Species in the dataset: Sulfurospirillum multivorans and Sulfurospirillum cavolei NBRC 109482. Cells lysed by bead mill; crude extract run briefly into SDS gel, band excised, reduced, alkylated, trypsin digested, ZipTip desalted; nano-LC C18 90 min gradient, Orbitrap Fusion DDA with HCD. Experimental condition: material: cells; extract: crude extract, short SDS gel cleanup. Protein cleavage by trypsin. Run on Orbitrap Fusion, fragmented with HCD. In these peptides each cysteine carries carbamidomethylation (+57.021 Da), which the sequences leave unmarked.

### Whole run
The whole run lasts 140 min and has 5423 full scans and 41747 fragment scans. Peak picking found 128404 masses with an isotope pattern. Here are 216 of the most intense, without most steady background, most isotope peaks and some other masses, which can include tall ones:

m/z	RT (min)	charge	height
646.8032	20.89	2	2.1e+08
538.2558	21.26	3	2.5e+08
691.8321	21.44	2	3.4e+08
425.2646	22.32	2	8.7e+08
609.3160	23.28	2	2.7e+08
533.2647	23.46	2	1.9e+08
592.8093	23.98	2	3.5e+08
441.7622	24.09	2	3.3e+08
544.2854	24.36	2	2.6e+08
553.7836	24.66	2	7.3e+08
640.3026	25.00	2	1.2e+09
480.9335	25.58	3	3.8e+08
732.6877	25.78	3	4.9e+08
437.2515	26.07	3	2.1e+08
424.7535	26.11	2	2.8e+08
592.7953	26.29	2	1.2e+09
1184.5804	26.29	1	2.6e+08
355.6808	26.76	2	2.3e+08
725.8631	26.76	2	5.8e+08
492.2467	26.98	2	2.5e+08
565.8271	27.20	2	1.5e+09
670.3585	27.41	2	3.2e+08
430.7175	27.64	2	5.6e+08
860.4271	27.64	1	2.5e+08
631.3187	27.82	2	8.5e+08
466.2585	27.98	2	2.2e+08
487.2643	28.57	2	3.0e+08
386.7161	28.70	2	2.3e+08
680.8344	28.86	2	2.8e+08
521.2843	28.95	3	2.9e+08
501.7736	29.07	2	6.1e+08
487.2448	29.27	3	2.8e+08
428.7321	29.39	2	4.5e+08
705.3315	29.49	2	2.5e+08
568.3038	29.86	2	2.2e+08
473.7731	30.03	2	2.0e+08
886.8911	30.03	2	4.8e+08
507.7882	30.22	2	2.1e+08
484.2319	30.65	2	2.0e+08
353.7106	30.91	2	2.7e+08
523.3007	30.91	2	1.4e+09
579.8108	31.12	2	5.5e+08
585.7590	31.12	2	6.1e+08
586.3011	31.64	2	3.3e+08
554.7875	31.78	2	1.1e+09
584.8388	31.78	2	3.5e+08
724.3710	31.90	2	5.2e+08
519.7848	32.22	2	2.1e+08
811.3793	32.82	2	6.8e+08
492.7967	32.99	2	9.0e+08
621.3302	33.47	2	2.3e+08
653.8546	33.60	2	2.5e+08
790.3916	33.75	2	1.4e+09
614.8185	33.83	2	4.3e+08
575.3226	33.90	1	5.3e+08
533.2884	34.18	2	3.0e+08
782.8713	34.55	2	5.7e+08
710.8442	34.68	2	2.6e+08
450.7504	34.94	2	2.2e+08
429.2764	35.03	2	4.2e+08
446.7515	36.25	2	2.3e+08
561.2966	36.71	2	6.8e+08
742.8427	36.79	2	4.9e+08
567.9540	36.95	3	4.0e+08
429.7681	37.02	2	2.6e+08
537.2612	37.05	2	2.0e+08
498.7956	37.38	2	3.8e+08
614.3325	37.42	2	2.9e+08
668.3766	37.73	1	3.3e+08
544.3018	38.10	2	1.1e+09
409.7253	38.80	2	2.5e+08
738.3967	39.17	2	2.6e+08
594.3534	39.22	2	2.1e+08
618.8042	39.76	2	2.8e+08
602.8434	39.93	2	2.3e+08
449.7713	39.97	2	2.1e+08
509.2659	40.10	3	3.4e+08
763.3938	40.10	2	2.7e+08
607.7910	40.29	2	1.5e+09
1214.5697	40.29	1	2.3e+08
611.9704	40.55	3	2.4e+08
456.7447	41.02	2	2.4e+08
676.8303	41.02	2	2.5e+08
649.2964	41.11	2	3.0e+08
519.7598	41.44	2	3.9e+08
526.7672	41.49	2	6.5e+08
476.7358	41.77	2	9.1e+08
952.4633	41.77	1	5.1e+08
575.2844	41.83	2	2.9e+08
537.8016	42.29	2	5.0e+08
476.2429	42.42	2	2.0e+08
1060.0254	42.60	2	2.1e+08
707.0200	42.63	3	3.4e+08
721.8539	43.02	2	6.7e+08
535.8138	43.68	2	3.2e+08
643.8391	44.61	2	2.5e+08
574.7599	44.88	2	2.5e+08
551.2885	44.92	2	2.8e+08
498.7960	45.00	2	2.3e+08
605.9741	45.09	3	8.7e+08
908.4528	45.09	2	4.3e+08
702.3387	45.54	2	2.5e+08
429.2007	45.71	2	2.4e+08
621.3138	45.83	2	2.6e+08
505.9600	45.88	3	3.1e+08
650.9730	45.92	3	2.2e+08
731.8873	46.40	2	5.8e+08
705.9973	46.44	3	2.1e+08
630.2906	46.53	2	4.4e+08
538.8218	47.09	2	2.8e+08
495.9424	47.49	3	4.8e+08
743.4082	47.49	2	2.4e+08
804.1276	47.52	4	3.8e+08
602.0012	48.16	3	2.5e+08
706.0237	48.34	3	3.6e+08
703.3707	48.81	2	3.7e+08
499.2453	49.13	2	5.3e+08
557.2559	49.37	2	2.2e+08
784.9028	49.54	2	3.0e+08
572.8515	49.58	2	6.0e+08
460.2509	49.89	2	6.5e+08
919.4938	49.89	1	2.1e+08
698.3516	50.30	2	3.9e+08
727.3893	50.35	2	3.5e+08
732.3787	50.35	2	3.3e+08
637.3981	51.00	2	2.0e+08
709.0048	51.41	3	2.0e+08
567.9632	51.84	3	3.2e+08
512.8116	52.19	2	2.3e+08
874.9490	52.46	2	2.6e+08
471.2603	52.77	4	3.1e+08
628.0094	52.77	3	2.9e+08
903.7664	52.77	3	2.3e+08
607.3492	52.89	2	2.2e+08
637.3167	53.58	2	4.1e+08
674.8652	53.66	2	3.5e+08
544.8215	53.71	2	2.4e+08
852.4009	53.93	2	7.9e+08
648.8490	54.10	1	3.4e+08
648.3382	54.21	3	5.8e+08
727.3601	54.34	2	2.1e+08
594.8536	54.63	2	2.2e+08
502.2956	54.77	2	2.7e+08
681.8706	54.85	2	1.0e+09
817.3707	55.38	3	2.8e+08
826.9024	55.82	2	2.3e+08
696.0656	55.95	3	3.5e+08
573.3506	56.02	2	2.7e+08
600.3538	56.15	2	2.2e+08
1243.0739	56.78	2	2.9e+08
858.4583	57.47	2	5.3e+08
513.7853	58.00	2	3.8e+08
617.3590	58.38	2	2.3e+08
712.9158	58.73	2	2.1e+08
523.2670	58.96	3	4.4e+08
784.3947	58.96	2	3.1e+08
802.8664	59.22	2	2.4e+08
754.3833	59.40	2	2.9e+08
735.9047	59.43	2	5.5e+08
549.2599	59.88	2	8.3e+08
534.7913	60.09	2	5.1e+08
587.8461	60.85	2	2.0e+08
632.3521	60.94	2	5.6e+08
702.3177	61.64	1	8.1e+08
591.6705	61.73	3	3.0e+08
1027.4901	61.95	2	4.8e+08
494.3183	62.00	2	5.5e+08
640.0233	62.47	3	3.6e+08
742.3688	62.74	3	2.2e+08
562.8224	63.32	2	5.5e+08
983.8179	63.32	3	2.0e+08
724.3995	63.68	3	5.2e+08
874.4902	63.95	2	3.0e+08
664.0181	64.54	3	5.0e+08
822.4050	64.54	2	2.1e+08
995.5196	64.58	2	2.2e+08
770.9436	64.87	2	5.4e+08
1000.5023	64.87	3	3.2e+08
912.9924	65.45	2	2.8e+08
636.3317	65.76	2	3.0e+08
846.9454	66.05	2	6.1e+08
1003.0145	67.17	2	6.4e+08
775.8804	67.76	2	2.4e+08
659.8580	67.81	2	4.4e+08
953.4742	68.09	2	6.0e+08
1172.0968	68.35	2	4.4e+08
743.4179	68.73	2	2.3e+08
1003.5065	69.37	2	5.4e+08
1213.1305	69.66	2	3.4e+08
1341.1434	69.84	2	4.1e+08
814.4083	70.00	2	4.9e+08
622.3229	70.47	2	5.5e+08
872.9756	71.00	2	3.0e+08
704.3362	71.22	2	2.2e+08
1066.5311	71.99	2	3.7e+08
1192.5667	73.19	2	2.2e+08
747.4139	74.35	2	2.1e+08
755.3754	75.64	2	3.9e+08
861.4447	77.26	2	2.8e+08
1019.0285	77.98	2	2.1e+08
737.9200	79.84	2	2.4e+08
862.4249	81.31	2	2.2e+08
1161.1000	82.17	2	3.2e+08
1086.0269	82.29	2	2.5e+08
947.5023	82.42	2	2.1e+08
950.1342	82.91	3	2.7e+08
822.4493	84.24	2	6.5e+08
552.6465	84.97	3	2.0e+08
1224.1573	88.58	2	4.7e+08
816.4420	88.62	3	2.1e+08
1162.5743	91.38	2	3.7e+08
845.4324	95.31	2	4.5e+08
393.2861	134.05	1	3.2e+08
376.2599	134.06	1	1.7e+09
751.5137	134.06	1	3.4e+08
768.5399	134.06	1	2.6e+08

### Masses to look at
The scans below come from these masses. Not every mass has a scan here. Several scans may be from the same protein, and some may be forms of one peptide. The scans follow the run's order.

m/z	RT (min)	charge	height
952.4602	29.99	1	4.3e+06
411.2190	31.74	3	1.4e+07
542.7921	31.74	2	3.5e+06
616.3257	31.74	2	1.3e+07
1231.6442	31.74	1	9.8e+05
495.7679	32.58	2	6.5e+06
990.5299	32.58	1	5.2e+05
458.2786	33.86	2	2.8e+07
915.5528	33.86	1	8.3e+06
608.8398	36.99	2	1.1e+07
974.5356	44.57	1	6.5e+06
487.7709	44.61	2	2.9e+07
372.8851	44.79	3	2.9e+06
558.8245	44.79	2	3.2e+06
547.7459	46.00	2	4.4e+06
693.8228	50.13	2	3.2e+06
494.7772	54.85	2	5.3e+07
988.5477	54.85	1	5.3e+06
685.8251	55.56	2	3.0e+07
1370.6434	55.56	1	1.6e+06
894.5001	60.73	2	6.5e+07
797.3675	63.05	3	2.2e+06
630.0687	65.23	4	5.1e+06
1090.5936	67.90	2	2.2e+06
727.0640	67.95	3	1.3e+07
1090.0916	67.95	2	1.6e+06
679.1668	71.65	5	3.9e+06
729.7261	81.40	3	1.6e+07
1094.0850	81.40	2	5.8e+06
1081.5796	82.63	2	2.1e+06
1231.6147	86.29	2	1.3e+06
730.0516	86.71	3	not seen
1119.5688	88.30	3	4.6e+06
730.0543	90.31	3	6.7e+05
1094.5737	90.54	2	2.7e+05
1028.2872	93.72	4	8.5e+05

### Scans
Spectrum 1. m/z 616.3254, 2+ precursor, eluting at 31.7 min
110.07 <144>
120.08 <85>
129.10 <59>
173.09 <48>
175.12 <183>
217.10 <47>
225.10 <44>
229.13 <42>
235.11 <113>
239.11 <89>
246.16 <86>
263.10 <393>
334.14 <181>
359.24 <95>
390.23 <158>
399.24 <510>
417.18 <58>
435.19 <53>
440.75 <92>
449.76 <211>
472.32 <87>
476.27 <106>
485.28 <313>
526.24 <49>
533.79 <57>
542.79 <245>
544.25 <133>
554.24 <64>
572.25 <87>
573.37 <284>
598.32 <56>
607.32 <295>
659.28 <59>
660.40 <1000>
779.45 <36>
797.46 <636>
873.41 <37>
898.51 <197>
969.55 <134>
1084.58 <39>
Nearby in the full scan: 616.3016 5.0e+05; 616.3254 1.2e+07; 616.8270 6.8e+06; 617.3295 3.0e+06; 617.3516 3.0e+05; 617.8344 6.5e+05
Fragment matches: y6 660.40 | y7 797.46 | y7^2 399.24 | b2 263.10 | y9^2 485.28 | prec-H2O^2 607.32 | y5 573.37 | y10^2 542.79 | y8^2 449.76 | y8 898.51 | y1 175.12 | b3 334.14 | y7-H2O^2 390.23 | imm. H 110.07 | y9 969.55 | a5 544.25 | a2 235.11 | y9-H2O^2 476.27 | y3 359.24 | y8-H2O^2 440.75 | int. TH 239.11 | y4 472.32 | b5 572.25 | y2 246.16 | imm. F 120.08 | b5-H2O 554.24 | b6 659.28 | b4-H2O 417.18 | y10-H2O^2 533.79 | b4 435.19 | int. AT 173.09 | int. HS 225.10 | y2-NH3 229.13 | y10 1084.58 | b8 873.41 | y7-H2O 779.45
Candidates:
#1 FDATHSTIIAR | 99%
From: Plasminogen-binding protein PgbA N-terminal domain-containing protein (SMUL_2228, A0AA86APW5)

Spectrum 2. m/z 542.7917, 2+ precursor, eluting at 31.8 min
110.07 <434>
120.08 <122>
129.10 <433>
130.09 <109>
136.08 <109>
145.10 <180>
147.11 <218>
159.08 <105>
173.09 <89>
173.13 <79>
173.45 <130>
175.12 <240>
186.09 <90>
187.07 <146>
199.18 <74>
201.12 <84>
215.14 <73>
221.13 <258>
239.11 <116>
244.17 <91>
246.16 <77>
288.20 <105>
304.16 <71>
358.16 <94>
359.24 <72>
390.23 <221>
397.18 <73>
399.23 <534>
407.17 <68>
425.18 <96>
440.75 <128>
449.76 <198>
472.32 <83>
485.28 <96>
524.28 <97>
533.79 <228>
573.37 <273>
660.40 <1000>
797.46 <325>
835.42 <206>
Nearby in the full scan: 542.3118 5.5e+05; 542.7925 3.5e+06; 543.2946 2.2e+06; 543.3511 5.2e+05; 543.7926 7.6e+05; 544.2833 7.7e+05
Relative to scan 1, the neutral mass is about 147.07 Da lighter. The two peak together, so the shorter may have broken off the longer in the ion source. Shared peaks include that scan's y3, y4, y5, y6, y7, y7^2, y8^2 and y9^2. Moved by the same mass: that scan's b3 to 187.07 (b2 here), b5 to 425.18 (b4 here).
Fragment matches: y6 660.40 | y7^2 399.23 | imm. H 110.07 | y7 797.46 | y5 573.37 | y1 175.12 | prec-H2O^2 533.79 | y7-H2O^2 390.23 | y8^2 449.76 | int. AT-CO 145.10 | b2 187.07 | y8-H2O^2 440.75 | int. TH 239.11 | a2 159.08 | y9^2 485.28 | b4 425.18 | int. AT 173.09 | y4 472.32 | y2 246.16 | int. TI 215.14 | a4 397.18 | y3 359.24 | b4-H2O 407.17
Candidates:
#1 DATHSTIIAR | 99%
From: Plasminogen-binding protein PgbA N-terminal domain-containing protein (SMUL_2228, A0AA86APW5)

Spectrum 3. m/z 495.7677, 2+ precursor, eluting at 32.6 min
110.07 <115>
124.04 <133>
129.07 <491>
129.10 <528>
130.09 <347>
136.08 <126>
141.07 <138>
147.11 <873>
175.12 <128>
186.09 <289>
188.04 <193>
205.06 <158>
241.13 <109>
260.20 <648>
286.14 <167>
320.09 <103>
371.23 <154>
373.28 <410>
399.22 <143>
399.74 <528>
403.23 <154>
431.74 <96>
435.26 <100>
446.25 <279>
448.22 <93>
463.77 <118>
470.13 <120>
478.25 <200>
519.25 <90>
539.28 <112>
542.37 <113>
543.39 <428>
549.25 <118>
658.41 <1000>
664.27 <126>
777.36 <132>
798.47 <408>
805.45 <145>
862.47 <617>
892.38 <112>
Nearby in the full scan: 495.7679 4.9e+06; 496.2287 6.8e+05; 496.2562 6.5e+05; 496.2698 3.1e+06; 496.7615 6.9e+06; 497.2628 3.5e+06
Fragment matches: y6 658.41 | y1 147.11 | y2 260.20 | y8 862.47 | y8-CH4SO^2 399.74 | y1-H2O 129.10 | b2 129.07 | y5 543.39 | y3 373.28 | y8-CH4SO 798.47 | y1-NH3 130.09 | b3 186.09 | int. DGI 286.14 | int. GM[Oxidation] 205.06 | y7^2 403.23 | y7-CH4SO^2 371.23 | y7 805.45 | int. DGII 399.22 | prec-CH4SO^2 463.77 | int. GM[Oxidation]D 320.09 | y8^2 431.74
Candidates:
#1 GAGM[Oxidation]DGIILK | 99%
From: Plasminogen-binding protein PgbA N-terminal domain-containing protein (SMUL_2228, A0AA86APW5)

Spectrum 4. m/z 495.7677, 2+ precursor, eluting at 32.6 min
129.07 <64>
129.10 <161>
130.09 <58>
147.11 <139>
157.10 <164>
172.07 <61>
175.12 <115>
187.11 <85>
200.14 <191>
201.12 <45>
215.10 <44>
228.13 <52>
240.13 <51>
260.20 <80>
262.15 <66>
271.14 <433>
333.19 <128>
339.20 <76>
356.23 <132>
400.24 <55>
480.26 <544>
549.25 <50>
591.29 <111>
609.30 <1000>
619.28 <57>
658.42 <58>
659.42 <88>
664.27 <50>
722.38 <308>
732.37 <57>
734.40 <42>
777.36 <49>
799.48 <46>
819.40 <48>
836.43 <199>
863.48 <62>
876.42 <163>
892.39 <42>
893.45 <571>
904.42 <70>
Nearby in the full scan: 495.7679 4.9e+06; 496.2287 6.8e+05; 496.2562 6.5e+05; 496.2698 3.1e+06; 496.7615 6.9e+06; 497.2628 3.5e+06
Same precursor as scan 3 and at about the same time. Recurring here: scan 3's b2, y1, y2 and y6.
Fragment matches: y1-H2O 129.10 | y1 147.11 | y2 260.20 | b2 129.07 | y6 658.42 | y1-NH3 130.09
Candidates:
#1 GAGM[Oxidation]DGIILK | 90%
From: Plasminogen-binding protein PgbA N-terminal domain-containing protein (SMUL_2228, A0AA86APW5)

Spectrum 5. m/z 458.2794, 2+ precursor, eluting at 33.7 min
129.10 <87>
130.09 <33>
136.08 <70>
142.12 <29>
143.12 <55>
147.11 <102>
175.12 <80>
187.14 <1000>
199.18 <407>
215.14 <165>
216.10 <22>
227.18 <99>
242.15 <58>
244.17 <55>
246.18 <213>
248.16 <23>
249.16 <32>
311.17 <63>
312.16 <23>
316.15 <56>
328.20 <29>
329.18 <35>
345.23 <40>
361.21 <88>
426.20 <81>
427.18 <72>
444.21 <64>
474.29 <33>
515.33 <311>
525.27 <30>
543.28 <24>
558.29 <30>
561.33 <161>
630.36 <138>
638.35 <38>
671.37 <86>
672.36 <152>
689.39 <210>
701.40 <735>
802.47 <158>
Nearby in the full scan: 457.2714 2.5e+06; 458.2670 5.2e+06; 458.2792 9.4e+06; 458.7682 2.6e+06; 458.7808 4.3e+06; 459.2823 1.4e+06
Fragment matches: a2 199.18 | y2 246.18 | y6 689.39 | y5 561.33 | y7 802.47 | y6-NH3 672.36 | y1 147.11 | b2 227.18 | y3 361.21 | y1-H2O 129.10 | y6-H2O 671.37 | int. QSID 444.21 | int. LQS-H2O 311.17 | int. SID 316.15 | int. LQS 329.18 | y4 474.29 | y1-NH3 130.09
Candidates:
#1 ILQSIDVK | 99%
From: Plasminogen-binding protein PgbA N-terminal domain-containing protein (SMUL_2228, A0AA86APW5)
Likely interfering peptide: TIADGIAVR, charge 2, m/z 458.27; its peaks: y1 175.12 | b2 215.14 | y3 345.23 | y5 515.33 | y6 630.36 | y7 701.40

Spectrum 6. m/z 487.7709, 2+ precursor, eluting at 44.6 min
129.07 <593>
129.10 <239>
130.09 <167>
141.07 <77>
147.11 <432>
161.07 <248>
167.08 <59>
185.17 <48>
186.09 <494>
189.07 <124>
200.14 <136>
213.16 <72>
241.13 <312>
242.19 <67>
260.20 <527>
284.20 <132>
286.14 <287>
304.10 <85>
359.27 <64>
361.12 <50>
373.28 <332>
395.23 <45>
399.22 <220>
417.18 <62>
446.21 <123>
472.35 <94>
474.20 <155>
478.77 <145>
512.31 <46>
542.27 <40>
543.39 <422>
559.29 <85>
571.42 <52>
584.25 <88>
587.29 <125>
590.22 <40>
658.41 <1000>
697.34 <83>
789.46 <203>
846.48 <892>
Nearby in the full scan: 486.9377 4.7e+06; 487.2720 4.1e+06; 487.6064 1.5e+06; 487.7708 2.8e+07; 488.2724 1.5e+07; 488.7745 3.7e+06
Compared with scan 3, the neutral mass is about 15.99 Da lighter. The peaks in common include that scan's b2, b3, y1, y2, y3, y5 and y6. Shifted by that mass, divided by the ion's charge: scan 3's y7 to 789.46, y7^2 to 395.23, y8 to 846.48.
Fragment matches: y6 658.41 | y8 846.48 | b2 129.07 | y2 260.20 | b3 186.09 | y1 147.11 | y5 543.39 | y3 373.28 | int. DGI 286.14 | int. GM-CO 161.07 | y1-H2O 129.10 | int. DGII 399.22 | y7 789.46 | y1-NH3 130.09 | prec-H2O^2 478.77 | int. GII 284.20 | int. GM 189.07 | b7-H2O 584.25 | int. GMD 304.10 | b8-H2O 697.34 | y2-H2O 242.19 | int. MDGI 417.18 | int. GMDG 361.12 | y7^2 395.23
Candidates:
#1 GAGMDGIILK | 99%
From: Plasminogen-binding protein PgbA N-terminal domain-containing protein (SMUL_2228, A0AA86APW5)

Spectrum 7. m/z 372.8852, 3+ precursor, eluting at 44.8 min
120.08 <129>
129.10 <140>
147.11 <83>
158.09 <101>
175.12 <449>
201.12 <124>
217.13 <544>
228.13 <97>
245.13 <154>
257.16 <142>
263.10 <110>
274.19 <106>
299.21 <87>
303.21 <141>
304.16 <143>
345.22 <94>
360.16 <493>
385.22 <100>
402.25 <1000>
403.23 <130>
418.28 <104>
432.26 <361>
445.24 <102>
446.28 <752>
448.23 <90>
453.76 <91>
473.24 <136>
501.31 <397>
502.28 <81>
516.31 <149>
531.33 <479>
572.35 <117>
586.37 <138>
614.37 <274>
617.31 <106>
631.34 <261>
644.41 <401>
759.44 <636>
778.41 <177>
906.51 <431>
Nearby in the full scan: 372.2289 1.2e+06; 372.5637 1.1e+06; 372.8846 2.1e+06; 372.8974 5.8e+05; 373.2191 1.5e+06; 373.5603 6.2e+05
Fragment matches: y6 759.44 | int. PFD 360.16 | y4 531.33 | y7 906.51 | y5 644.41 | y3 432.26 | y4-H2O^2 257.16 | y2 303.21 | y1-H2O 129.10 | b4 473.24 | imm. F 120.08 | y7-NH3^2 445.24 | int. VER 385.22 | y7^2 453.76 | y1 147.11 | y8^2 502.28
Candidates:
#1 LPFDIVERK | 99%
From: Plasminogen-binding protein PgbA N-terminal domain-containing protein (SMUL_2228, A0AA86APW5)
Likely interfering peptide: KGLFPAVGAVR, charge 3, m/z 372.23; its peaks: y1 175.12 | y2 274.19 | b3 299.21 | y3 345.22 | y4 402.25 | b4 446.28 | y5 501.31 | y6 572.35 | b6 614.37

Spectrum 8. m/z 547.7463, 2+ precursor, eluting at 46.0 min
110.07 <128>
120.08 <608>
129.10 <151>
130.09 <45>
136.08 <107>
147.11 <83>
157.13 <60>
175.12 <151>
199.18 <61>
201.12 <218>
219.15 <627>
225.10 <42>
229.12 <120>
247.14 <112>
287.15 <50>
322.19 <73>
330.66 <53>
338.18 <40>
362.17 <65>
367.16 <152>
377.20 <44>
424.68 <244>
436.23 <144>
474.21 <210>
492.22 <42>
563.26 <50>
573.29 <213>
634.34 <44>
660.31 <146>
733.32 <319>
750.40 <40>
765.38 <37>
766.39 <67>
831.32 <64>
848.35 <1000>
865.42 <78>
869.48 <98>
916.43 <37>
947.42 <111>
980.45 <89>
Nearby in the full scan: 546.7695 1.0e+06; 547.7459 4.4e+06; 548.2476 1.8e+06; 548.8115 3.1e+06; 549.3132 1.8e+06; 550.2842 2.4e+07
Fragment matches: y6 848.35 | a2 219.15 | imm. F 120.08 | y5 733.32 | y6^2 424.68 | y4 573.29 | y7^2 474.21 | y5^2 367.16 | y1 175.12 | y3 436.23 | imm. H 110.07 | b2 247.14 | y7 947.42 | y2 322.19 | b3 362.17 | y6-NH3 831.32 | y4^2 287.15
Candidates:
#1 FVDCHNFR | 99%
From: Plasminogen-binding protein PgbA N-terminal domain-containing protein (SMUL_2228, A0AA86APW5)

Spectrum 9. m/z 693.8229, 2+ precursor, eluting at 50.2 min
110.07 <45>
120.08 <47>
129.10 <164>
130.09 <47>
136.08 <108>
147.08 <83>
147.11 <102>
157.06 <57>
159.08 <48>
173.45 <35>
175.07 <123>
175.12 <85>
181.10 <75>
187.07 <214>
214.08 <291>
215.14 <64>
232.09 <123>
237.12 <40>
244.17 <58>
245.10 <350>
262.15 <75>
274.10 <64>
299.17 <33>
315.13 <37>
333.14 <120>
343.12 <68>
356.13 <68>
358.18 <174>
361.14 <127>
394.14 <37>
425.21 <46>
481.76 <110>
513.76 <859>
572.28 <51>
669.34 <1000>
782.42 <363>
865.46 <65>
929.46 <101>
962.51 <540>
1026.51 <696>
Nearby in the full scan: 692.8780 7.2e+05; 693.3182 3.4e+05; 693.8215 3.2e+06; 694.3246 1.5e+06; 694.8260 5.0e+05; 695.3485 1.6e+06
Fragment matches: y5 669.34 | y8^2 513.76 | y8 1026.51 | y8-CH4SO 962.51 | y6 782.42 | int. PM[Oxidation] 245.10 | b3-H2O 214.08 | int. GE 187.07 | int. PM[Oxidation]L 358.18 | b4 361.14 | b2 175.07 | b3 232.09 | a4 333.14 | y8-CH4SO^2 481.76 | imm. Y 136.08 | y7 929.46 | y1 175.12 | a2 147.08 | y2 262.15 | b4-H2O 343.12 | y7-CH4SO 865.46 | int. SGE 274.10 | b2-H2O 157.06 | y4 572.28 | int. GE-CO 159.08 | imm. F 120.08 | y3 425.21
Candidates:
#1 SSGEPM[Oxidation]LPFYSR | 99%
From: Plasminogen-binding protein PgbA N-terminal domain-containing protein (SMUL_2228, A0AA86APW5)

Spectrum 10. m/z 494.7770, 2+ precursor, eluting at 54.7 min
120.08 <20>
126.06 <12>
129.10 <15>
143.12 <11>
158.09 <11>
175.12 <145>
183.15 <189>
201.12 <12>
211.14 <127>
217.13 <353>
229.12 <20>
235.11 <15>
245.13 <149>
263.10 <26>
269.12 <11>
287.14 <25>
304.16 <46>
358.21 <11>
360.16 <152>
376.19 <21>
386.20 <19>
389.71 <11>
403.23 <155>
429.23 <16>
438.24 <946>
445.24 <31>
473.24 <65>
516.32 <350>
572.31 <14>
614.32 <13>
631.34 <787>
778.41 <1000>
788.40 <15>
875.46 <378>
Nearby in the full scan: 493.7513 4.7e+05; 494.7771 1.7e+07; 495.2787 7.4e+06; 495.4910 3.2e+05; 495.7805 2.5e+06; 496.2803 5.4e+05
Compared with scan 7, the neutral mass is about 128.09 Da lighter. The peaks in common include that scan's b4. Moved by the same mass: that scan's y2 to 175.12 (y1 here), y3 to 304.16 (y2 here), y4 to 403.23 (y3 here), y5 to 516.32 (y4 here), y6 to 631.34 (y5 here).
Fragment matches: y6 778.41 | y7^2 438.24 | y5 631.34 | y7 875.46 | int. PF-CO 217.13 | y4 516.32 | a2 183.15 | y3 403.23 | int. PFD 360.16 | int. PF 245.13 | y1 175.12 | b2 211.14 | b4 473.24 | y2 304.16 | a4 445.24 | int. FD 263.10 | y2-NH3 287.14 | int. FDI 376.19 | int. DI 229.12 | imm. F 120.08 | y3-NH3 386.20 | y7-H2O^2 429.23 | int. FD-CO 235.11 | int. PFDIV 572.31 | y5-NH3 614.32 | int. DI-CO 201.12 | b3 358.21 | y1-NH3 158.09 | y6^2 389.71
Candidates:
#1 LPFDIVER | 99%
From: Plasminogen-binding protein PgbA N-terminal domain-containing protein (SMUL_2228, A0AA86APW5)

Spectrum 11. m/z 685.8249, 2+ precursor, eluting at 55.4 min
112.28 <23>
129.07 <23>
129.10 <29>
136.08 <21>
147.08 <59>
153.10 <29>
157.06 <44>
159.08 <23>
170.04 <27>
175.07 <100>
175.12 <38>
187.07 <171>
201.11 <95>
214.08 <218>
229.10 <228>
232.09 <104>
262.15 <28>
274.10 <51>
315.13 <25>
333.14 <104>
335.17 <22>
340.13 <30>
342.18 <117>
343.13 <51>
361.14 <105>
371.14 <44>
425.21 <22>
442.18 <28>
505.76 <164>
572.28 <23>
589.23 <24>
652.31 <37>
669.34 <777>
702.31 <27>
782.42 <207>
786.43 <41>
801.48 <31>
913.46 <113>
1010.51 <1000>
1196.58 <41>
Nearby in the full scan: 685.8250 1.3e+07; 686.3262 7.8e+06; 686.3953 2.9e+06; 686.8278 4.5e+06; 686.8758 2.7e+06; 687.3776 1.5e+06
Compared with scan 9, this peptide measures about 16.00 Da lighter. Recurring here: scan 9's b3, b4, y1, y2, y3, y4, y5 and y6. Moved by the same mass, divided by the ion's charge: that scan's y7 to 913.46, y8 to 1010.51, y8^2 to 505.76.
Fragment matches: y8 1010.51 | y5 669.34 | int. PM 229.10 | b3-H2O 214.08 | y6 782.42 | int. GE 187.07 | y8^2 505.76 | int. PML 342.18 | y7 913.46 | b4 361.14 | b3 232.09 | a4 333.14 | b2 175.07 | int. PM-CO 201.11 | a2 147.08 | int. SGE 274.10 | b4-H2O 343.13 | b2-H2O 157.06 | y10 1196.58 | y1 175.12 | y5-NH3 652.31 | y2 262.15 | b7 702.31 | b6 589.23 | int. GE-CO 159.08 | y4 572.28 | y3 425.21 | imm. Y 136.08
Candidates:
#1 SSGEPMLPFYSR | 99%
From: Plasminogen-binding protein PgbA N-terminal domain-containing protein (SMUL_2228, A0AA86APW5)

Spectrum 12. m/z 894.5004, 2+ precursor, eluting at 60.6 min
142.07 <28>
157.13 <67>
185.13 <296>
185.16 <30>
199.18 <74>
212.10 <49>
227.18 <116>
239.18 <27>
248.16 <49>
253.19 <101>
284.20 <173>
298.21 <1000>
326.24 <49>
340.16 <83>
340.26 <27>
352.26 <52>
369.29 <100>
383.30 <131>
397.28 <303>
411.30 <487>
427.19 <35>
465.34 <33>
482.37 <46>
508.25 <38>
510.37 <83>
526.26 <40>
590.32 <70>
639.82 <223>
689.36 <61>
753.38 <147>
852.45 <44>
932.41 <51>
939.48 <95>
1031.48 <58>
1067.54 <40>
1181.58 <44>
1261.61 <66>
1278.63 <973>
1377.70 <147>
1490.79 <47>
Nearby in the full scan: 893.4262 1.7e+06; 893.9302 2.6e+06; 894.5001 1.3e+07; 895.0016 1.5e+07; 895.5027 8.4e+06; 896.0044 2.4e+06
Fragment matches: b3 298.21 | y11 1278.63 | b4 411.30 | b2 185.13 | y11^2 639.82 | y6 753.38 | y12 1377.70 | a4 383.30 | int. LI 227.18 | y8 939.48 | b5 510.37 | int. PNQ 340.16 | int. LI-CO 199.18 | y5 590.32 | a2 157.13 | y11-NH3 1261.61 | y12^2 689.36 | int. IIV 326.24 | int. PN 212.10 | y2 248.16 | y13 1490.79 | a5 482.37 | y10 1181.58 | y7 852.45 | y9 1067.54 | int. PNQSV 526.26 | int. PNQS 427.19 | int. LII 340.26
Candidates:
#1 ALIIVPNQSVYNEVTK | 99%
From: Plasminogen-binding protein PgbA N-terminal domain-containing protein (SMUL_2228, A0AA86APW5)

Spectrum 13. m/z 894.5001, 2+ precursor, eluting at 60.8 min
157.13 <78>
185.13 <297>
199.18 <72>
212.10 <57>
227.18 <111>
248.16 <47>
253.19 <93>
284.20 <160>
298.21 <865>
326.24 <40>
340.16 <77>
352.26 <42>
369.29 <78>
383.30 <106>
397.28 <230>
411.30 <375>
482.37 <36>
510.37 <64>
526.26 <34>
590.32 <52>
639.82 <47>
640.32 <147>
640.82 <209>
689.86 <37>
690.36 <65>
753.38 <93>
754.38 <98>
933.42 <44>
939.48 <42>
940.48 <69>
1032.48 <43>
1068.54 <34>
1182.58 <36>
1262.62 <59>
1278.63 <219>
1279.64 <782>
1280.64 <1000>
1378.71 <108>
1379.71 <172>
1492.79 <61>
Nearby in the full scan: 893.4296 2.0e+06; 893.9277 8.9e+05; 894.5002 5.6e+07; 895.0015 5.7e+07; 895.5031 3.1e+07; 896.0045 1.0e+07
The same precursor as scan 12 and at about the same time. Recurring here: that scan's b4, b5, y2, y5, y6, y8, y11 and y11^2.
Fragment matches: b3 298.21 | b4 411.30 | b2 185.13 | y11 1278.63 | a4 383.30 | y6 753.38 | a2 157.13 | int. PNQ 340.16 | b5 510.37 | y5 590.32 | y11^2 639.82 | y2 248.16 | y8 939.48 | int. IIV 326.24 | a5 482.37 | int. PNQSV 526.26
Candidates:
#1 ALIIVPNQSVYNEVTK | 99%
From: Plasminogen-binding protein PgbA N-terminal domain-containing protein (SMUL_2228, A0AA86APW5)

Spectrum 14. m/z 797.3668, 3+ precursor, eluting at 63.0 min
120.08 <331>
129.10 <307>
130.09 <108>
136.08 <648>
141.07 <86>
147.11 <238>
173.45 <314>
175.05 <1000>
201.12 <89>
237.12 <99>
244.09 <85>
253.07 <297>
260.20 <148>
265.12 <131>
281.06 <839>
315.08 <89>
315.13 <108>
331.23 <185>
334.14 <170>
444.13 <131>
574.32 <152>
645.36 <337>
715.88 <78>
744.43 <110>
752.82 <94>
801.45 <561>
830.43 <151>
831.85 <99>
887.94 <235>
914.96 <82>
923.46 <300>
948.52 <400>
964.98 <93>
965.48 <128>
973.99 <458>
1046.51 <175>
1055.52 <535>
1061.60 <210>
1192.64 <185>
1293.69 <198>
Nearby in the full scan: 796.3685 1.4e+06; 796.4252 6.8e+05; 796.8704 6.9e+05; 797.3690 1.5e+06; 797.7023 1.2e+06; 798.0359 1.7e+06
Fragment matches: nothing assigned
Candidates: no confident match

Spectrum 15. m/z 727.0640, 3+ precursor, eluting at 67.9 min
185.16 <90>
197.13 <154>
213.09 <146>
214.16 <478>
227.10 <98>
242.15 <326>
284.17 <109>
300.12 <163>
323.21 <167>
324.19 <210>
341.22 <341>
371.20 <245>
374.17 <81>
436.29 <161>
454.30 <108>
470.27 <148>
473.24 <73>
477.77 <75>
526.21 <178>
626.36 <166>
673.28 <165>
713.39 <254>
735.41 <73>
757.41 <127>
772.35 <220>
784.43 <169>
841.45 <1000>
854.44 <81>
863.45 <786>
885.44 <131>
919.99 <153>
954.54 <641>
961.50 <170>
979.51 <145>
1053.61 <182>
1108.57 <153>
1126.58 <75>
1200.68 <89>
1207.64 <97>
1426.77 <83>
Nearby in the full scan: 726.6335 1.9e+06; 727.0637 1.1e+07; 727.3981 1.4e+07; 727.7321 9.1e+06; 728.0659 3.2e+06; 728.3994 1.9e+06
Fragment matches: y9 841.45 | y17^2 863.45 | y10 954.54 | a2 214.16 | b3 341.22 | b2 242.15 | y7 713.39 | y3 371.20 | b3-NH3 324.19 | y11 1053.61 | int. PDSPE 526.21 | b9-H2O 961.50 | y8 784.43 | b3-H2O 323.21 | y6 626.36 | int. PDSPEF 673.28 | int. PDS 300.12 | b4-H2O 436.29 | y18^2 919.99 | b10-H2O 1108.57 | y4 470.27 | int. PD 213.09 | b9 979.51 | y15^2 757.41 | y2 284.17 | b4 454.30 | int. PE 227.10 | b11-H2O 1207.64 | y12 1200.68 | y14 1426.77 | y17-H2O^2 854.44 | int. PEF 374.17 | b10 1126.58 | y10^2 477.77 | int. PEFV 473.24 | b7-H2O 735.41
Candidates:
#1 QIVIPDSPEFVLGASGVVSHK | 99%
From: Plasminogen-binding protein PgbA N-terminal domain-containing protein (SMUL_2228, A0AA86APW5)

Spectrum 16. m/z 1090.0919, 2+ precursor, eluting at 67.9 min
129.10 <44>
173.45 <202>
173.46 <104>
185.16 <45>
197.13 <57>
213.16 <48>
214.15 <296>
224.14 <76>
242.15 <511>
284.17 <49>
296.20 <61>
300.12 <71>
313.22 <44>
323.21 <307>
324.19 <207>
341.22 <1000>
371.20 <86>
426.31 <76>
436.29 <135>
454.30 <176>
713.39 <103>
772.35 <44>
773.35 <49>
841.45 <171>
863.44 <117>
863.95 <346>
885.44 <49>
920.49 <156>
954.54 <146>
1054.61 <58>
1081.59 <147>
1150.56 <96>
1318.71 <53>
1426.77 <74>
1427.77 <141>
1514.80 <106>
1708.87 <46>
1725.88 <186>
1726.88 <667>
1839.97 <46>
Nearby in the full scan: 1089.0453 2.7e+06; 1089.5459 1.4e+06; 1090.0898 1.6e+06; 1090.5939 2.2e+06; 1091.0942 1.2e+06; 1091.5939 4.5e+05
The same neutral mass as scan 15, in a different charge state and at about the same time. The peaks in common include scan 15's b4, y2, y3, y7, y9, y10, y14 and y17^2.
Fragment matches: b3 341.22 | b2 242.15 | b3-H2O 323.21 | a2 214.15 | b3-NH3 324.19 | y17 1725.88 | b4 454.30 | y9 841.45 | prec-NH3^2 1081.59 | y10 954.54 | b4-H2O 436.29 | y17^2 863.44 | y7 713.39 | y3 371.20 | b2-H2O 224.14 | a4 426.31 | y14 1426.77 | int. PDS 300.12 | y2 284.17 | int. IV 213.16 | int. IV-CO 185.16 | y1-H2O 129.10 | a3 313.22
Candidates:
#1 QIVIPDSPEFVLGASGVVSHK | 90%
From: Plasminogen-binding protein PgbA N-terminal domain-containing protein (SMUL_2228, A0AA86APW5)

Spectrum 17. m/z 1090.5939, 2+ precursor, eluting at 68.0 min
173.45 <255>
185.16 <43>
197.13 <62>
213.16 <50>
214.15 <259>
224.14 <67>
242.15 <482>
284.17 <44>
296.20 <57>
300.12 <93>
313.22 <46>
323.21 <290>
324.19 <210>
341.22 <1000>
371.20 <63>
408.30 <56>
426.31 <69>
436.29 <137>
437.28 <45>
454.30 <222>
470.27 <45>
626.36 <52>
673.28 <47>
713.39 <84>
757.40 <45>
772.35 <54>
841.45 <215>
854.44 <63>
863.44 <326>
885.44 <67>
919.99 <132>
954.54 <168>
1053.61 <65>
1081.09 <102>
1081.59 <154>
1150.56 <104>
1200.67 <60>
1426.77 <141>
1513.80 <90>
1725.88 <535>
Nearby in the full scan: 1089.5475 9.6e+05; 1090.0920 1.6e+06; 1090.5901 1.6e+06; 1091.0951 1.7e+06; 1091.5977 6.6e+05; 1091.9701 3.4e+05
Fragment matches: b3 341.22 | y17 1725.88 | b2 242.15 | y17^2 863.44 | b3-H2O 323.21 | a2 214.15 | b4 454.30 | y9 841.45 | b3-NH3 324.19 | y10 954.54 | prec-NH3^2 1081.59 | y14 1426.77 | b4-H2O 436.29 | y18^2 919.99 | prec-H2O^2 1081.09 | int. PDS 300.12 | y15 1513.80 | y7 713.39 | a4 426.31 | b2-H2O 224.14 | y11 1053.61 | y17-H2O^2 854.44 | y3 371.20 | y12 1200.67 | y6 626.36 | int. IV 213.16 | int. PDSPEF 673.28 | a3 313.22 | y15^2 757.40 | y4 470.27 | b4-NH3 437.28 | y2 284.17 | int. IV-CO 185.16
Candidates:
#1 QIVIPDSPEFVLGASGVVSHK selected as M+1 | 99%
From: Plasminogen-binding protein PgbA N-terminal domain-containing protein (SMUL_2228, A0AA86APW5)

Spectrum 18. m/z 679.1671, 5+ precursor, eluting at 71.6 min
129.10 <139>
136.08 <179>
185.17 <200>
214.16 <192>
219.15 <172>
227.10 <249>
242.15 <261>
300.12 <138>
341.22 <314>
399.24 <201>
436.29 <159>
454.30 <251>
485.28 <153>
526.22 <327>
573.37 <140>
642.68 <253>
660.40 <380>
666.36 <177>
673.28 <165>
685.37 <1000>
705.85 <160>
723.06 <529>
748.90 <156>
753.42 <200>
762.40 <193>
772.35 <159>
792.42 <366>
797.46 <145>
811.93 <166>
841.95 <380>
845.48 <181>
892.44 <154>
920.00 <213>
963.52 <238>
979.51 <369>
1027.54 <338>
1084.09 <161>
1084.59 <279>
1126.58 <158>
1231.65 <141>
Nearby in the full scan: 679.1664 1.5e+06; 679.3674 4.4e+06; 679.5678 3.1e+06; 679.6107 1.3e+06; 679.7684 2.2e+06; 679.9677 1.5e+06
Against scan 15, this peptide measures about 1212.63 Da heavier. Shared peaks include that scan's b2, b3, b4, b9 and b10. Moved by the same mass, divided by the ion's charge: that scan's y10^2 to 1084.09 (y21^2 here).
Fragment matches: y20^3 685.37 | y21^3 723.06 | y6 660.40 | y15^2 841.95 | b9 979.51 | y14^2 792.42 | y20^2 1027.54 | int. PDSPE 526.22 | b3 341.22 | y10 1084.59 | b2 242.15 | y18^3 642.68 | b4 454.30 | int. PE 227.10 | y18^2 963.52 | y17^2 920.00 | y7^2 399.24 | b7 753.42 | a2 214.16 | y19^3 666.36 | int. PDSPEF 673.28 | y21^2 1084.09 | b4-H2O 436.29 | b10 1126.58 | y13^2 748.90 | y9^2 485.28 | y7 797.46 | y11 1231.65 | y5 573.37 | int. PDS 300.12
Candidates:
#1 QIVIPDSPEFVLGASGVVSHKFDATHSTIIAR | 99%
From: Plasminogen-binding protein PgbA N-terminal domain-containing protein (SMUL_2228, A0AA86APW5)

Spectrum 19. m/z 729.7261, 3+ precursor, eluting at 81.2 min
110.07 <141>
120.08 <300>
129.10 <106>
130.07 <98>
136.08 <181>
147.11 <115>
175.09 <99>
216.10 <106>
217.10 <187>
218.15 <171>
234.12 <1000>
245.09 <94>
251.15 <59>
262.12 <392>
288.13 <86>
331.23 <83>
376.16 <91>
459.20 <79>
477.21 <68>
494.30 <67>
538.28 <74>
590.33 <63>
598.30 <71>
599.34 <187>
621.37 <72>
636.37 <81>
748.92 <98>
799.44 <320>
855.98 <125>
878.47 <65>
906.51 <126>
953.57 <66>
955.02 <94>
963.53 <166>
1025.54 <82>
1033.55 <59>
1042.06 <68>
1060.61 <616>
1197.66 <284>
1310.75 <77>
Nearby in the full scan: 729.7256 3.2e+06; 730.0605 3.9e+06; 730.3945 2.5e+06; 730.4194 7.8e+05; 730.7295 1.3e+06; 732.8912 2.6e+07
Fragment matches: a2 234.12 | y10 1060.61 | b2 262.12 | y14^2 799.44 | imm. F 120.08 | y11 1197.66 | y11^2 599.34 | imm. Y 136.08 | y2 218.15 | y17^2 963.53 | imm. H 110.07 | y16^2 906.51 | y15^2 855.98 | y1 147.11 | int. NT 216.10 | y1-H2O 129.10 | y13^2 748.92 | b2-NH3 245.09 | y17-NH3^2 955.02 | b3 376.16 | int. TW 288.13 | y3 331.23 | y6 636.37 | b4-H2O 459.20 | y12 1310.75 | int. TWIH 538.28 | b4 477.21 | y4 494.30 | y11-H2O^2 590.33 | int. IH 251.15
Candidates:
#1 NFNTITWIHPDIVAAYLAK | 99%
From: Plasminogen-binding protein PgbA N-terminal domain-containing protein (SMUL_2228, A0AA86APW5)

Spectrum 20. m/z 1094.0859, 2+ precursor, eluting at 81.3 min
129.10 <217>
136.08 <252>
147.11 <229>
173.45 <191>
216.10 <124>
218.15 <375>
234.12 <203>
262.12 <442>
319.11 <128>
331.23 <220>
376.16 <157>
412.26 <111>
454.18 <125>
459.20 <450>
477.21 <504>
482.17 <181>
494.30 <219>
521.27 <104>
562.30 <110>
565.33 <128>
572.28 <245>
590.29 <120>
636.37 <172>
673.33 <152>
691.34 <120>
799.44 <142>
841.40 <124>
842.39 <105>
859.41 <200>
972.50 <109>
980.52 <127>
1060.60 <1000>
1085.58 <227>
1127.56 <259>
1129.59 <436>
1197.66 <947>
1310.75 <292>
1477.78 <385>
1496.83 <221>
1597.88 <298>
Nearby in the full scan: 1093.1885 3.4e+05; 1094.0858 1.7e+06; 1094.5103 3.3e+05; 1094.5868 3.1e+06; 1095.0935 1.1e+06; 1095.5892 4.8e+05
Same neutral mass as scan 19, in a different charge state and at about the same time. Shared peaks include that scan's y2, y3, y4, y6, y10, y11, y12 and y14^2.
Fragment matches: y10 1060.60 | y11 1197.66 | b4 477.21 | b4-H2O 459.20 | b2 262.12 | y2 218.15 | y14 1597.88 | y12 1310.75 | b9 1127.56 | imm. Y 136.08 | b5-H2O 572.28 | y1 147.11 | prec-NH3^2 1085.58 | y13 1496.83 | y3 331.23 | y4 494.30 | y1-H2O 129.10 | a2 234.12 | b7-H2O 859.41 | y6 636.37 | b3 376.16 | b6-H2O 673.33 | y14^2 799.44 | y5 565.33 | int. NT 216.10 | b6 691.34 | b5 590.29 | a5 562.30 | b8-H2O 972.50
Candidates:
#1 NFNTITWIHPDIVAAYLAK | 99%
From: Plasminogen-binding protein PgbA N-terminal domain-containing protein (SMUL_2228, A0AA86APW5)

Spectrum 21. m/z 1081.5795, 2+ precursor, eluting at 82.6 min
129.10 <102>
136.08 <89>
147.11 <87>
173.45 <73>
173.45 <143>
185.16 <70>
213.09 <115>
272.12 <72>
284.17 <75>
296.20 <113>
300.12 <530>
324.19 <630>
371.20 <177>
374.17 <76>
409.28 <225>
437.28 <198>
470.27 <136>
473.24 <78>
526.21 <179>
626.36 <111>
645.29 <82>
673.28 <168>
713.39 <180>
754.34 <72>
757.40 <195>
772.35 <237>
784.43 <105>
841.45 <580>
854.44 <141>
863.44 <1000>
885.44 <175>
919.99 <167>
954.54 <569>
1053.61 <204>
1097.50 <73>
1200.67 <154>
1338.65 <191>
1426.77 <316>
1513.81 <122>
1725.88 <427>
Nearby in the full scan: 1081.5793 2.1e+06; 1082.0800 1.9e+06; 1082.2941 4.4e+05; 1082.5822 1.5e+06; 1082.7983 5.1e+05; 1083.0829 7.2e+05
Against scan 16, this peptide measures about 17.02 Da lighter. Recurring here: scan 16's y2, y3, y7, y9, y10, y14, y17 and y17^2. Moved by the same mass: that scan's b3 to 324.19, b4 to 437.28.
Fragment matches: y17^2 863.44 | b3 324.19 | y9 841.45 | y10 954.54 | int. PDS 300.12 | y17 1725.88 | y14 1426.77 | a4 409.28 | y11 1053.61 | b4 437.28 | y15^2 757.40 | y7 713.39 | int. PDSPE 526.21 | y3 371.20 | int. PDSPEF 673.28 | y18^2 919.99 | y12 1200.67 | y17-H2O^2 854.44 | y4 470.27 | y15 1513.81 | int. PD 213.09 | a3 296.20 | y6 626.36 | y8 784.43 | y1-H2O 129.10 | y1 147.11 | int. PEFV 473.24 | int. PEF 374.17 | y2 284.17
Candidates:
#1 [Gln->pyro-Glu]-QIVIPDSPEFVLGASGVVSHK | 99%
From: Plasminogen-binding protein PgbA N-terminal domain-containing protein (SMUL_2228, A0AA86APW5)

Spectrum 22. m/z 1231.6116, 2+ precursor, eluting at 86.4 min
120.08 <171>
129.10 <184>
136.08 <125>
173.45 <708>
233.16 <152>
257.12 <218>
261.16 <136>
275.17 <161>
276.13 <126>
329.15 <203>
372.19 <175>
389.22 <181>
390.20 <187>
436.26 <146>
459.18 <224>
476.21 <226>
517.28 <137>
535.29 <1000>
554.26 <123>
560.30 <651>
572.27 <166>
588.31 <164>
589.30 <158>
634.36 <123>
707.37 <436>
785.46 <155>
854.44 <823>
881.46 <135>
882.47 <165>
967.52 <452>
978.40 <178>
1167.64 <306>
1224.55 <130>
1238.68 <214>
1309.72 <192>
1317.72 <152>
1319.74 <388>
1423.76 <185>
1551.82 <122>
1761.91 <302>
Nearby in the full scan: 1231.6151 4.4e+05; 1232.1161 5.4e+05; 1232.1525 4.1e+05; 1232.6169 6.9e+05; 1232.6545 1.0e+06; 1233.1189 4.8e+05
Fragment matches: y7 854.44 | y5 560.30 | y8 967.52 | y6 707.37 | y10 1167.64 | int. QQ 257.12 | y11 1238.68 | y12 1309.72 | y3 390.20 | y13 1423.76 | y1-H2O 129.10 | b3 389.22 | y3-H2O 372.19 | imm. F 120.08 | b5 588.31 | a2 233.16 | b4 517.28 | b10 1224.55 | int. FQ 276.13 | imm. Y 136.08 | y14 1551.82
Candidates:
#1 IFQQACYQNAASIIFFGIENK | 99%
From: Plasminogen-binding protein PgbA N-terminal domain-containing protein (SMUL_2228, A0AA86APW5)
Likely interfering peptide: GNADTIVGGIM[Oxidation]VPIAGVTFVPYAGK, charge 2, m/z 1232.15; its peaks: y3 275.17 | b5 459.18 | y5 535.29 | b6 572.27 | y6 634.36 | y8 882.47 | y13 1319.74

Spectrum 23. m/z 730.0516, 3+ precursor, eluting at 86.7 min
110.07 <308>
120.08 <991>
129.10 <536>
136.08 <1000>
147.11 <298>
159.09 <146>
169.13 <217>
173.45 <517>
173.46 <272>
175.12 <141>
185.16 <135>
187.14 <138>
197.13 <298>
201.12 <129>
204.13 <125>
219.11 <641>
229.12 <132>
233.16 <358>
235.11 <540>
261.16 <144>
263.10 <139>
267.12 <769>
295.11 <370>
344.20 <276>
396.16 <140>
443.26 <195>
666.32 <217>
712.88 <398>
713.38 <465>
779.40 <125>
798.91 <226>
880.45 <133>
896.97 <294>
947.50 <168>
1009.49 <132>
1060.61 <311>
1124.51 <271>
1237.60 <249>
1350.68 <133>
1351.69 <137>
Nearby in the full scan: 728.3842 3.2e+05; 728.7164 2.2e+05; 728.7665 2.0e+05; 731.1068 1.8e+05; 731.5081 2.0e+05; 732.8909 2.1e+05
Fragment matches: imm. Y 136.08 | imm. F 120.08 | a2 235.11 | y1-H2O 129.10 | y10 1060.61 | imm. H 110.07 | y1 147.11 | imm. W 159.09 | b2 263.10 | y2-NH3 201.12
Candidates:
#1 N[Deamidated]FNTITWIHPDIVAAYLAK | 30%
From: Plasminogen-binding protein PgbA N-terminal domain-containing protein (SMUL_2228, A0AA86APW5), if the peptide is right

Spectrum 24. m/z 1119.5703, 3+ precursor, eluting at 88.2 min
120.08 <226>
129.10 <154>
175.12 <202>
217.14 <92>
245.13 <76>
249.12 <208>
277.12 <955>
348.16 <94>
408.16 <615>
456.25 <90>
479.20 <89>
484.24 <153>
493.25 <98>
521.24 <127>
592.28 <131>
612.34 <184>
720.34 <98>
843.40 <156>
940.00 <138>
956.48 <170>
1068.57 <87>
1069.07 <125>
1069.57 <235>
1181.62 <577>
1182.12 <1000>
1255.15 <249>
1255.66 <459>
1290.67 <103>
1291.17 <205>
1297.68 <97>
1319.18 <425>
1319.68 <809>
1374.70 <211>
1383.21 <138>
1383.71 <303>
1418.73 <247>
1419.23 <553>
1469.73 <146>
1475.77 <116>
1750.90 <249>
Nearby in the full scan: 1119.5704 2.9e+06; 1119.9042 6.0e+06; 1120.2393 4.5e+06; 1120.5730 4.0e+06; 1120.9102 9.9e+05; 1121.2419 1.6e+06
Fragment matches: y21^2 13C 1182.12 | b2 277.12 | y24^2 13C 1319.68 | b3 408.16 | y21^2 1181.62 | y26^2 13C 1419.23 | y22^2 13C 1255.66 | y24^2 1319.18 | y25^2 13C 1383.71 | y15 1750.90 | y22^2 1255.15 | y26^2 1418.73 | y8 1069.57 | imm. F 120.08 | y25-NH3^2 1374.70 | a2 249.12 | y23^2 13C 1291.17 | y1 175.12 | int. PETGVK 612.34 | y7 956.48 | y6 843.40 | int. PETGV 484.24 | y12 1469.73 | y25^2 1383.21 | y16^2 940.00 | b5 592.28 | b4 521.24 | y19^2 13C 1069.07 | y23^2 1290.67 | a4 493.25 | b6 720.34 | y10 1297.68 | int. ML-CO 217.14 | y19^2 1068.57 | int. ML 245.13
Candidates:
#1 FEMLAQGAFPETGVKPAIGDEVIINYLYDR | 99%
From: Plasminogen-binding protein PgbA N-terminal domain-containing protein (SMUL_2228, A0AA86APW5)

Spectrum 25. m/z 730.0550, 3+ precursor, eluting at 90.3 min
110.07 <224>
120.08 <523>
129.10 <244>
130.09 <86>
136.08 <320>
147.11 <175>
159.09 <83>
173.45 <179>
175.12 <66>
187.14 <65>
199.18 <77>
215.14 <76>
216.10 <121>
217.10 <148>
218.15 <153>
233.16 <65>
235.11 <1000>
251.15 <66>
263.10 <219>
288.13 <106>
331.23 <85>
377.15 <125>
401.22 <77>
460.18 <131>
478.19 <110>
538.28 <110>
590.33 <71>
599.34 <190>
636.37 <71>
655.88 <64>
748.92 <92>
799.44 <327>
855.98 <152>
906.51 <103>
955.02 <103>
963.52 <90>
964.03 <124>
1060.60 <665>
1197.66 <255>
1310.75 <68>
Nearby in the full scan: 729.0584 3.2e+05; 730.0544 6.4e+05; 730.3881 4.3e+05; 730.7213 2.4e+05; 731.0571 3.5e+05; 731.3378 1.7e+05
Relative to scan 20, this peptide measures about 0.99 Da heavier. Recurring here: scan 20's y1, y2, y3, y6, y10, y11, y12 and y14^2. Moved by the same mass: that scan's b2 to 263.10, b3 to 377.15, b4 to 478.19.
Fragment matches: a2 235.11 | y10 1060.60 | imm. F 120.08 | y14^2 799.44 | imm. Y 136.08 | y11 1197.66 | y1-H2O 129.10 | imm. H 110.07 | b2 263.10 | y11^2 599.34 | y1 147.11 | y2 218.15 | y15^2 855.98 | b4-H2O 460.18 | b3 377.15 | y17^2 13C 964.03 | int. NT 216.10 | b4 478.19 | int. TWIH 538.28 | int. TW 288.13 | y16^2 906.51 | y17-NH3^2 955.02 | y13^2 748.92 | y17^2 963.52 | y1-NH3 130.09 | y3 331.23 | imm. W 159.09 | int. ITW 401.22 | int. TI 215.14 | y11-H2O^2 590.33 | y6 636.37 | y12 1310.75 | int. IH 251.15 | int. TI-CO 187.14 | y12^2 655.88
Candidates:
#1 N[Deamidated]FNTITWIHPDIVAAYLAK | 95%
From: Plasminogen-binding protein PgbA N-terminal domain-containing protein (SMUL_2228, A0AA86APW5)

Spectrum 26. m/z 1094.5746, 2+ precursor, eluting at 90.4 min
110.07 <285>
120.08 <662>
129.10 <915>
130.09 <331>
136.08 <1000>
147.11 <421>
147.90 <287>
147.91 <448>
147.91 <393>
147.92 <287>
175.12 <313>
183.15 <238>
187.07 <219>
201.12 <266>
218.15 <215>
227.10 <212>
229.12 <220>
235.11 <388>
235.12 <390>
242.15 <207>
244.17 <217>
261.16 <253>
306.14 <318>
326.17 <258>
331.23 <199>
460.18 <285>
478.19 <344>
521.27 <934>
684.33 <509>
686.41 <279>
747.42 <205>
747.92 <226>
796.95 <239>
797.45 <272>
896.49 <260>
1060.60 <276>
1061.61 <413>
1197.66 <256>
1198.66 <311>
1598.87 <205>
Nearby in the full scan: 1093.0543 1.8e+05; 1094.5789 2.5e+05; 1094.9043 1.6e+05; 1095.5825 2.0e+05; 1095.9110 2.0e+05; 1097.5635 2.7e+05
Same neutral mass as scan 25, in a different charge state and at about the same time. Recurring here: scan 25's b4, y1, y2, y3, y10 and y11.
Fragment matches: imm. Y 136.08 | y1-H2O 129.10 | imm. F 120.08 | y1 147.11 | a2 235.11 | b4 478.19 | y1-NH3 130.09 | int. AAY 306.14 | y11 13C 1198.66 | b4-H2O 460.18 | imm. H 110.07 | y10 1060.60 | y2-NH3 201.12 | int. PDI 326.17 | y11 1197.66 | y2 218.15 | int. VAA 242.15 | y3 331.23
Candidates:
#1 N[Deamidated]FNTITWIHPDIVAAYLAK | 50%
#2 NFN[Deamidated]TITWIHPDIVAAYLAK | 25%
The site of the modification is ambiguous.
From: Plasminogen-binding protein PgbA N-terminal domain-containing protein (SMUL_2228, A0AA86APW5), if the peptide is right

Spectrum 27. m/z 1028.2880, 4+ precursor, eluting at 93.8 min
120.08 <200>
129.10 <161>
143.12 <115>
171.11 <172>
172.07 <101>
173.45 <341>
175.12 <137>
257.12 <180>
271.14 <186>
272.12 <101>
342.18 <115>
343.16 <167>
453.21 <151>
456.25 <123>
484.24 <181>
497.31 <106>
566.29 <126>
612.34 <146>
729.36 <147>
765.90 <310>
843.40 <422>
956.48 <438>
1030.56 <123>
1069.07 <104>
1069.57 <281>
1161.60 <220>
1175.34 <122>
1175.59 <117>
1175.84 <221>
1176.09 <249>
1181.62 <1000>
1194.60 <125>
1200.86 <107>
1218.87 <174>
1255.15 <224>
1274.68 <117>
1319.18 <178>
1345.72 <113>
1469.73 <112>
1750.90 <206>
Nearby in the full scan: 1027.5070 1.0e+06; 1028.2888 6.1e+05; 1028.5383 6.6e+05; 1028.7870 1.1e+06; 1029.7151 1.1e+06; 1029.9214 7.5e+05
Against scan 24, the neutral mass is about 753.43 Da heavier. The peaks in common include scan 24's y6, y7, y8, y12, y15, y21^2, y22^2 and y24^2. Shifted by that mass: scan 24's b2 to 1030.56 (b9 here), b3 to 1161.60 (b10 here), b4 to 1274.68 (b11 here), b5 to 1345.72 (b12 here).
Fragment matches: y21^2 1181.62 | y7 956.48 | y6 843.40 | b14^2 765.90 | y8 1069.57 | y22^2 1255.15 | b10 1161.60 | y15 1750.90 | imm. F 120.08 | int. PETGV 484.24 | int. AQG 257.12 | y24^2 1319.18 | b2 171.11 | int. NVE 343.16 | y3 453.21 | y5 729.36 | int. PETGVK 612.34 | y1 175.12 | y4 566.29 | b9 1030.56 | int. LNVE 456.25 | b11 1274.68 | a2 143.12 | b12 1345.72 | y12 1469.73 | b5 497.31
Candidates:
#1 AVLNVEKFEMLAQGAFPETGVKPAIGDEVIINYLYDR | 99%
From: Plasminogen-binding protein PgbA N-terminal domain-containing protein (SMUL_2228, A0AA86APW5)

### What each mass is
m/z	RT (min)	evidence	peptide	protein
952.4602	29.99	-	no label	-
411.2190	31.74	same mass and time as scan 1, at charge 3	FDATHSTIIAR	Plasminogen-binding protein PgbA N-terminal domain-containing protein (A0AA86APW5)
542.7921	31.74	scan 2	DATHSTIIAR	Plasminogen-binding protein PgbA N-terminal domain-containing protein (A0AA86APW5)
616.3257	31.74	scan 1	FDATHSTIIAR	Plasminogen-binding protein PgbA N-terminal domain-containing protein (A0AA86APW5)
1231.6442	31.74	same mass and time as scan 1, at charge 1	FDATHSTIIAR	Plasminogen-binding protein PgbA N-terminal domain-containing protein (A0AA86APW5)
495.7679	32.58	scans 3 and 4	GAGM[Oxidation]DGIILK	Plasminogen-binding protein PgbA N-terminal domain-containing protein (A0AA86APW5)
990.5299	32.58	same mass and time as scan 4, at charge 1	GAGM[Oxidation]DGIILK	Plasminogen-binding protein PgbA N-terminal domain-containing protein (A0AA86APW5)
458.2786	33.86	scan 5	ILQSIDVK	Plasminogen-binding protein PgbA N-terminal domain-containing protein (A0AA86APW5)
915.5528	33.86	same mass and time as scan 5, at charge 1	ILQSIDVK	Plasminogen-binding protein PgbA N-terminal domain-containing protein (A0AA86APW5)
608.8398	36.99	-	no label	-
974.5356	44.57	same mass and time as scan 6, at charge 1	GAGMDGIILK	Plasminogen-binding protein PgbA N-terminal domain-containing protein (A0AA86APW5)
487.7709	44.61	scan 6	GAGMDGIILK	Plasminogen-binding protein PgbA N-terminal domain-containing protein (A0AA86APW5)
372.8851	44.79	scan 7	LPFDIVERK	Plasminogen-binding protein PgbA N-terminal domain-containing protein (A0AA86APW5)
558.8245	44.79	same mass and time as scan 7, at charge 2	LPFDIVERK	Plasminogen-binding protein PgbA N-terminal domain-containing protein (A0AA86APW5)
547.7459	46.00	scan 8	FVDCHNFR	Plasminogen-binding protein PgbA N-terminal domain-containing protein (A0AA86APW5)
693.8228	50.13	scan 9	SSGEPM[Oxidation]LPFYSR	Plasminogen-binding protein PgbA N-terminal domain-containing protein (A0AA86APW5)
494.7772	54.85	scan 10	LPFDIVER	Plasminogen-binding protein PgbA N-terminal domain-containing protein (A0AA86APW5)
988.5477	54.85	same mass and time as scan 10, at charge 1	LPFDIVER	Plasminogen-binding protein PgbA N-terminal domain-containing protein (A0AA86APW5)
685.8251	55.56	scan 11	SSGEPMLPFYSR	Plasminogen-binding protein PgbA N-terminal domain-containing protein (A0AA86APW5)
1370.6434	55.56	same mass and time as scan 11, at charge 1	SSGEPMLPFYSR	Plasminogen-binding protein PgbA N-terminal domain-containing protein (A0AA86APW5)
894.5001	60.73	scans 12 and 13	ALIIVPNQSVYNEVTK	Plasminogen-binding protein PgbA N-terminal domain-containing protein (A0AA86APW5)
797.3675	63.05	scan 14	no label	-
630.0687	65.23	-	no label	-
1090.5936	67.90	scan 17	QIVIPDSPEFVLGASGVVSHK selected as M+1	Plasminogen-binding protein PgbA N-terminal domain-containing protein (A0AA86APW5)
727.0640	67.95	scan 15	QIVIPDSPEFVLGASGVVSHK	Plasminogen-binding protein PgbA N-terminal domain-containing protein (A0AA86APW5)
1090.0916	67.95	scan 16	QIVIPDSPEFVLGASGVVSHK	Plasminogen-binding protein PgbA N-terminal domain-containing protein (A0AA86APW5)
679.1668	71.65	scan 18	QIVIPDSPEFVLGASGVVSHKFDATHSTIIAR	Plasminogen-binding protein PgbA N-terminal domain-containing protein (A0AA86APW5)
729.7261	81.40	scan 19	NFNTITWIHPDIVAAYLAK	Plasminogen-binding protein PgbA N-terminal domain-containing protein (A0AA86APW5)
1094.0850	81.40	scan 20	NFNTITWIHPDIVAAYLAK	Plasminogen-binding protein PgbA N-terminal domain-containing protein (A0AA86APW5)
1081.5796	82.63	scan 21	[Gln->pyro-Glu]-QIVIPDSPEFVLGASGVVSHK	Plasminogen-binding protein PgbA N-terminal domain-containing protein (A0AA86APW5)
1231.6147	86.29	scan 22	IFQQACYQNAASIIFFGIENK	Plasminogen-binding protein PgbA N-terminal domain-containing protein (A0AA86APW5)
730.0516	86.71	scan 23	N[Deamidated]FNTITWIHPDIVAAYLAK (only a guess)	Plasminogen-binding protein PgbA N-terminal domain-containing protein (A0AA86APW5), if the peptide is right
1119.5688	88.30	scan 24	FEMLAQGAFPETGVKPAIGDEVIINYLYDR	Plasminogen-binding protein PgbA N-terminal domain-containing protein (A0AA86APW5)
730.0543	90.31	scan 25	N[Deamidated]FNTITWIHPDIVAAYLAK	Plasminogen-binding protein PgbA N-terminal domain-containing protein (A0AA86APW5)
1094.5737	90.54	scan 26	N[Deamidated]FNTITWIHPDIVAAYLAK (uncertain)	Plasminogen-binding protein PgbA N-terminal domain-containing protein (A0AA86APW5), if the peptide is right
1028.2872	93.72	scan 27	AVLNVEKFEMLAQGAFPETGVKPAIGDEVIINYLYDR	Plasminogen-binding protein PgbA N-terminal domain-containing protein (A0AA86APW5)

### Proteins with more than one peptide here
- Scans 1, 2, 3, 4, 5, 6, 7, 8, 9, 10, 11, 12, 13, 15, 16, 17, 18, 19, 20, 21, 22, 24, 25 and 27: 15 peptides of Plasminogen-binding protein PgbA N-terminal domain-containing protein (SMUL_2228, A0AA86APW5). These scans cover residues 37-68, 79-150, 160-180, 183-210 and 246-264 of its 269 residues. Scans 23 and 26 may belong here too.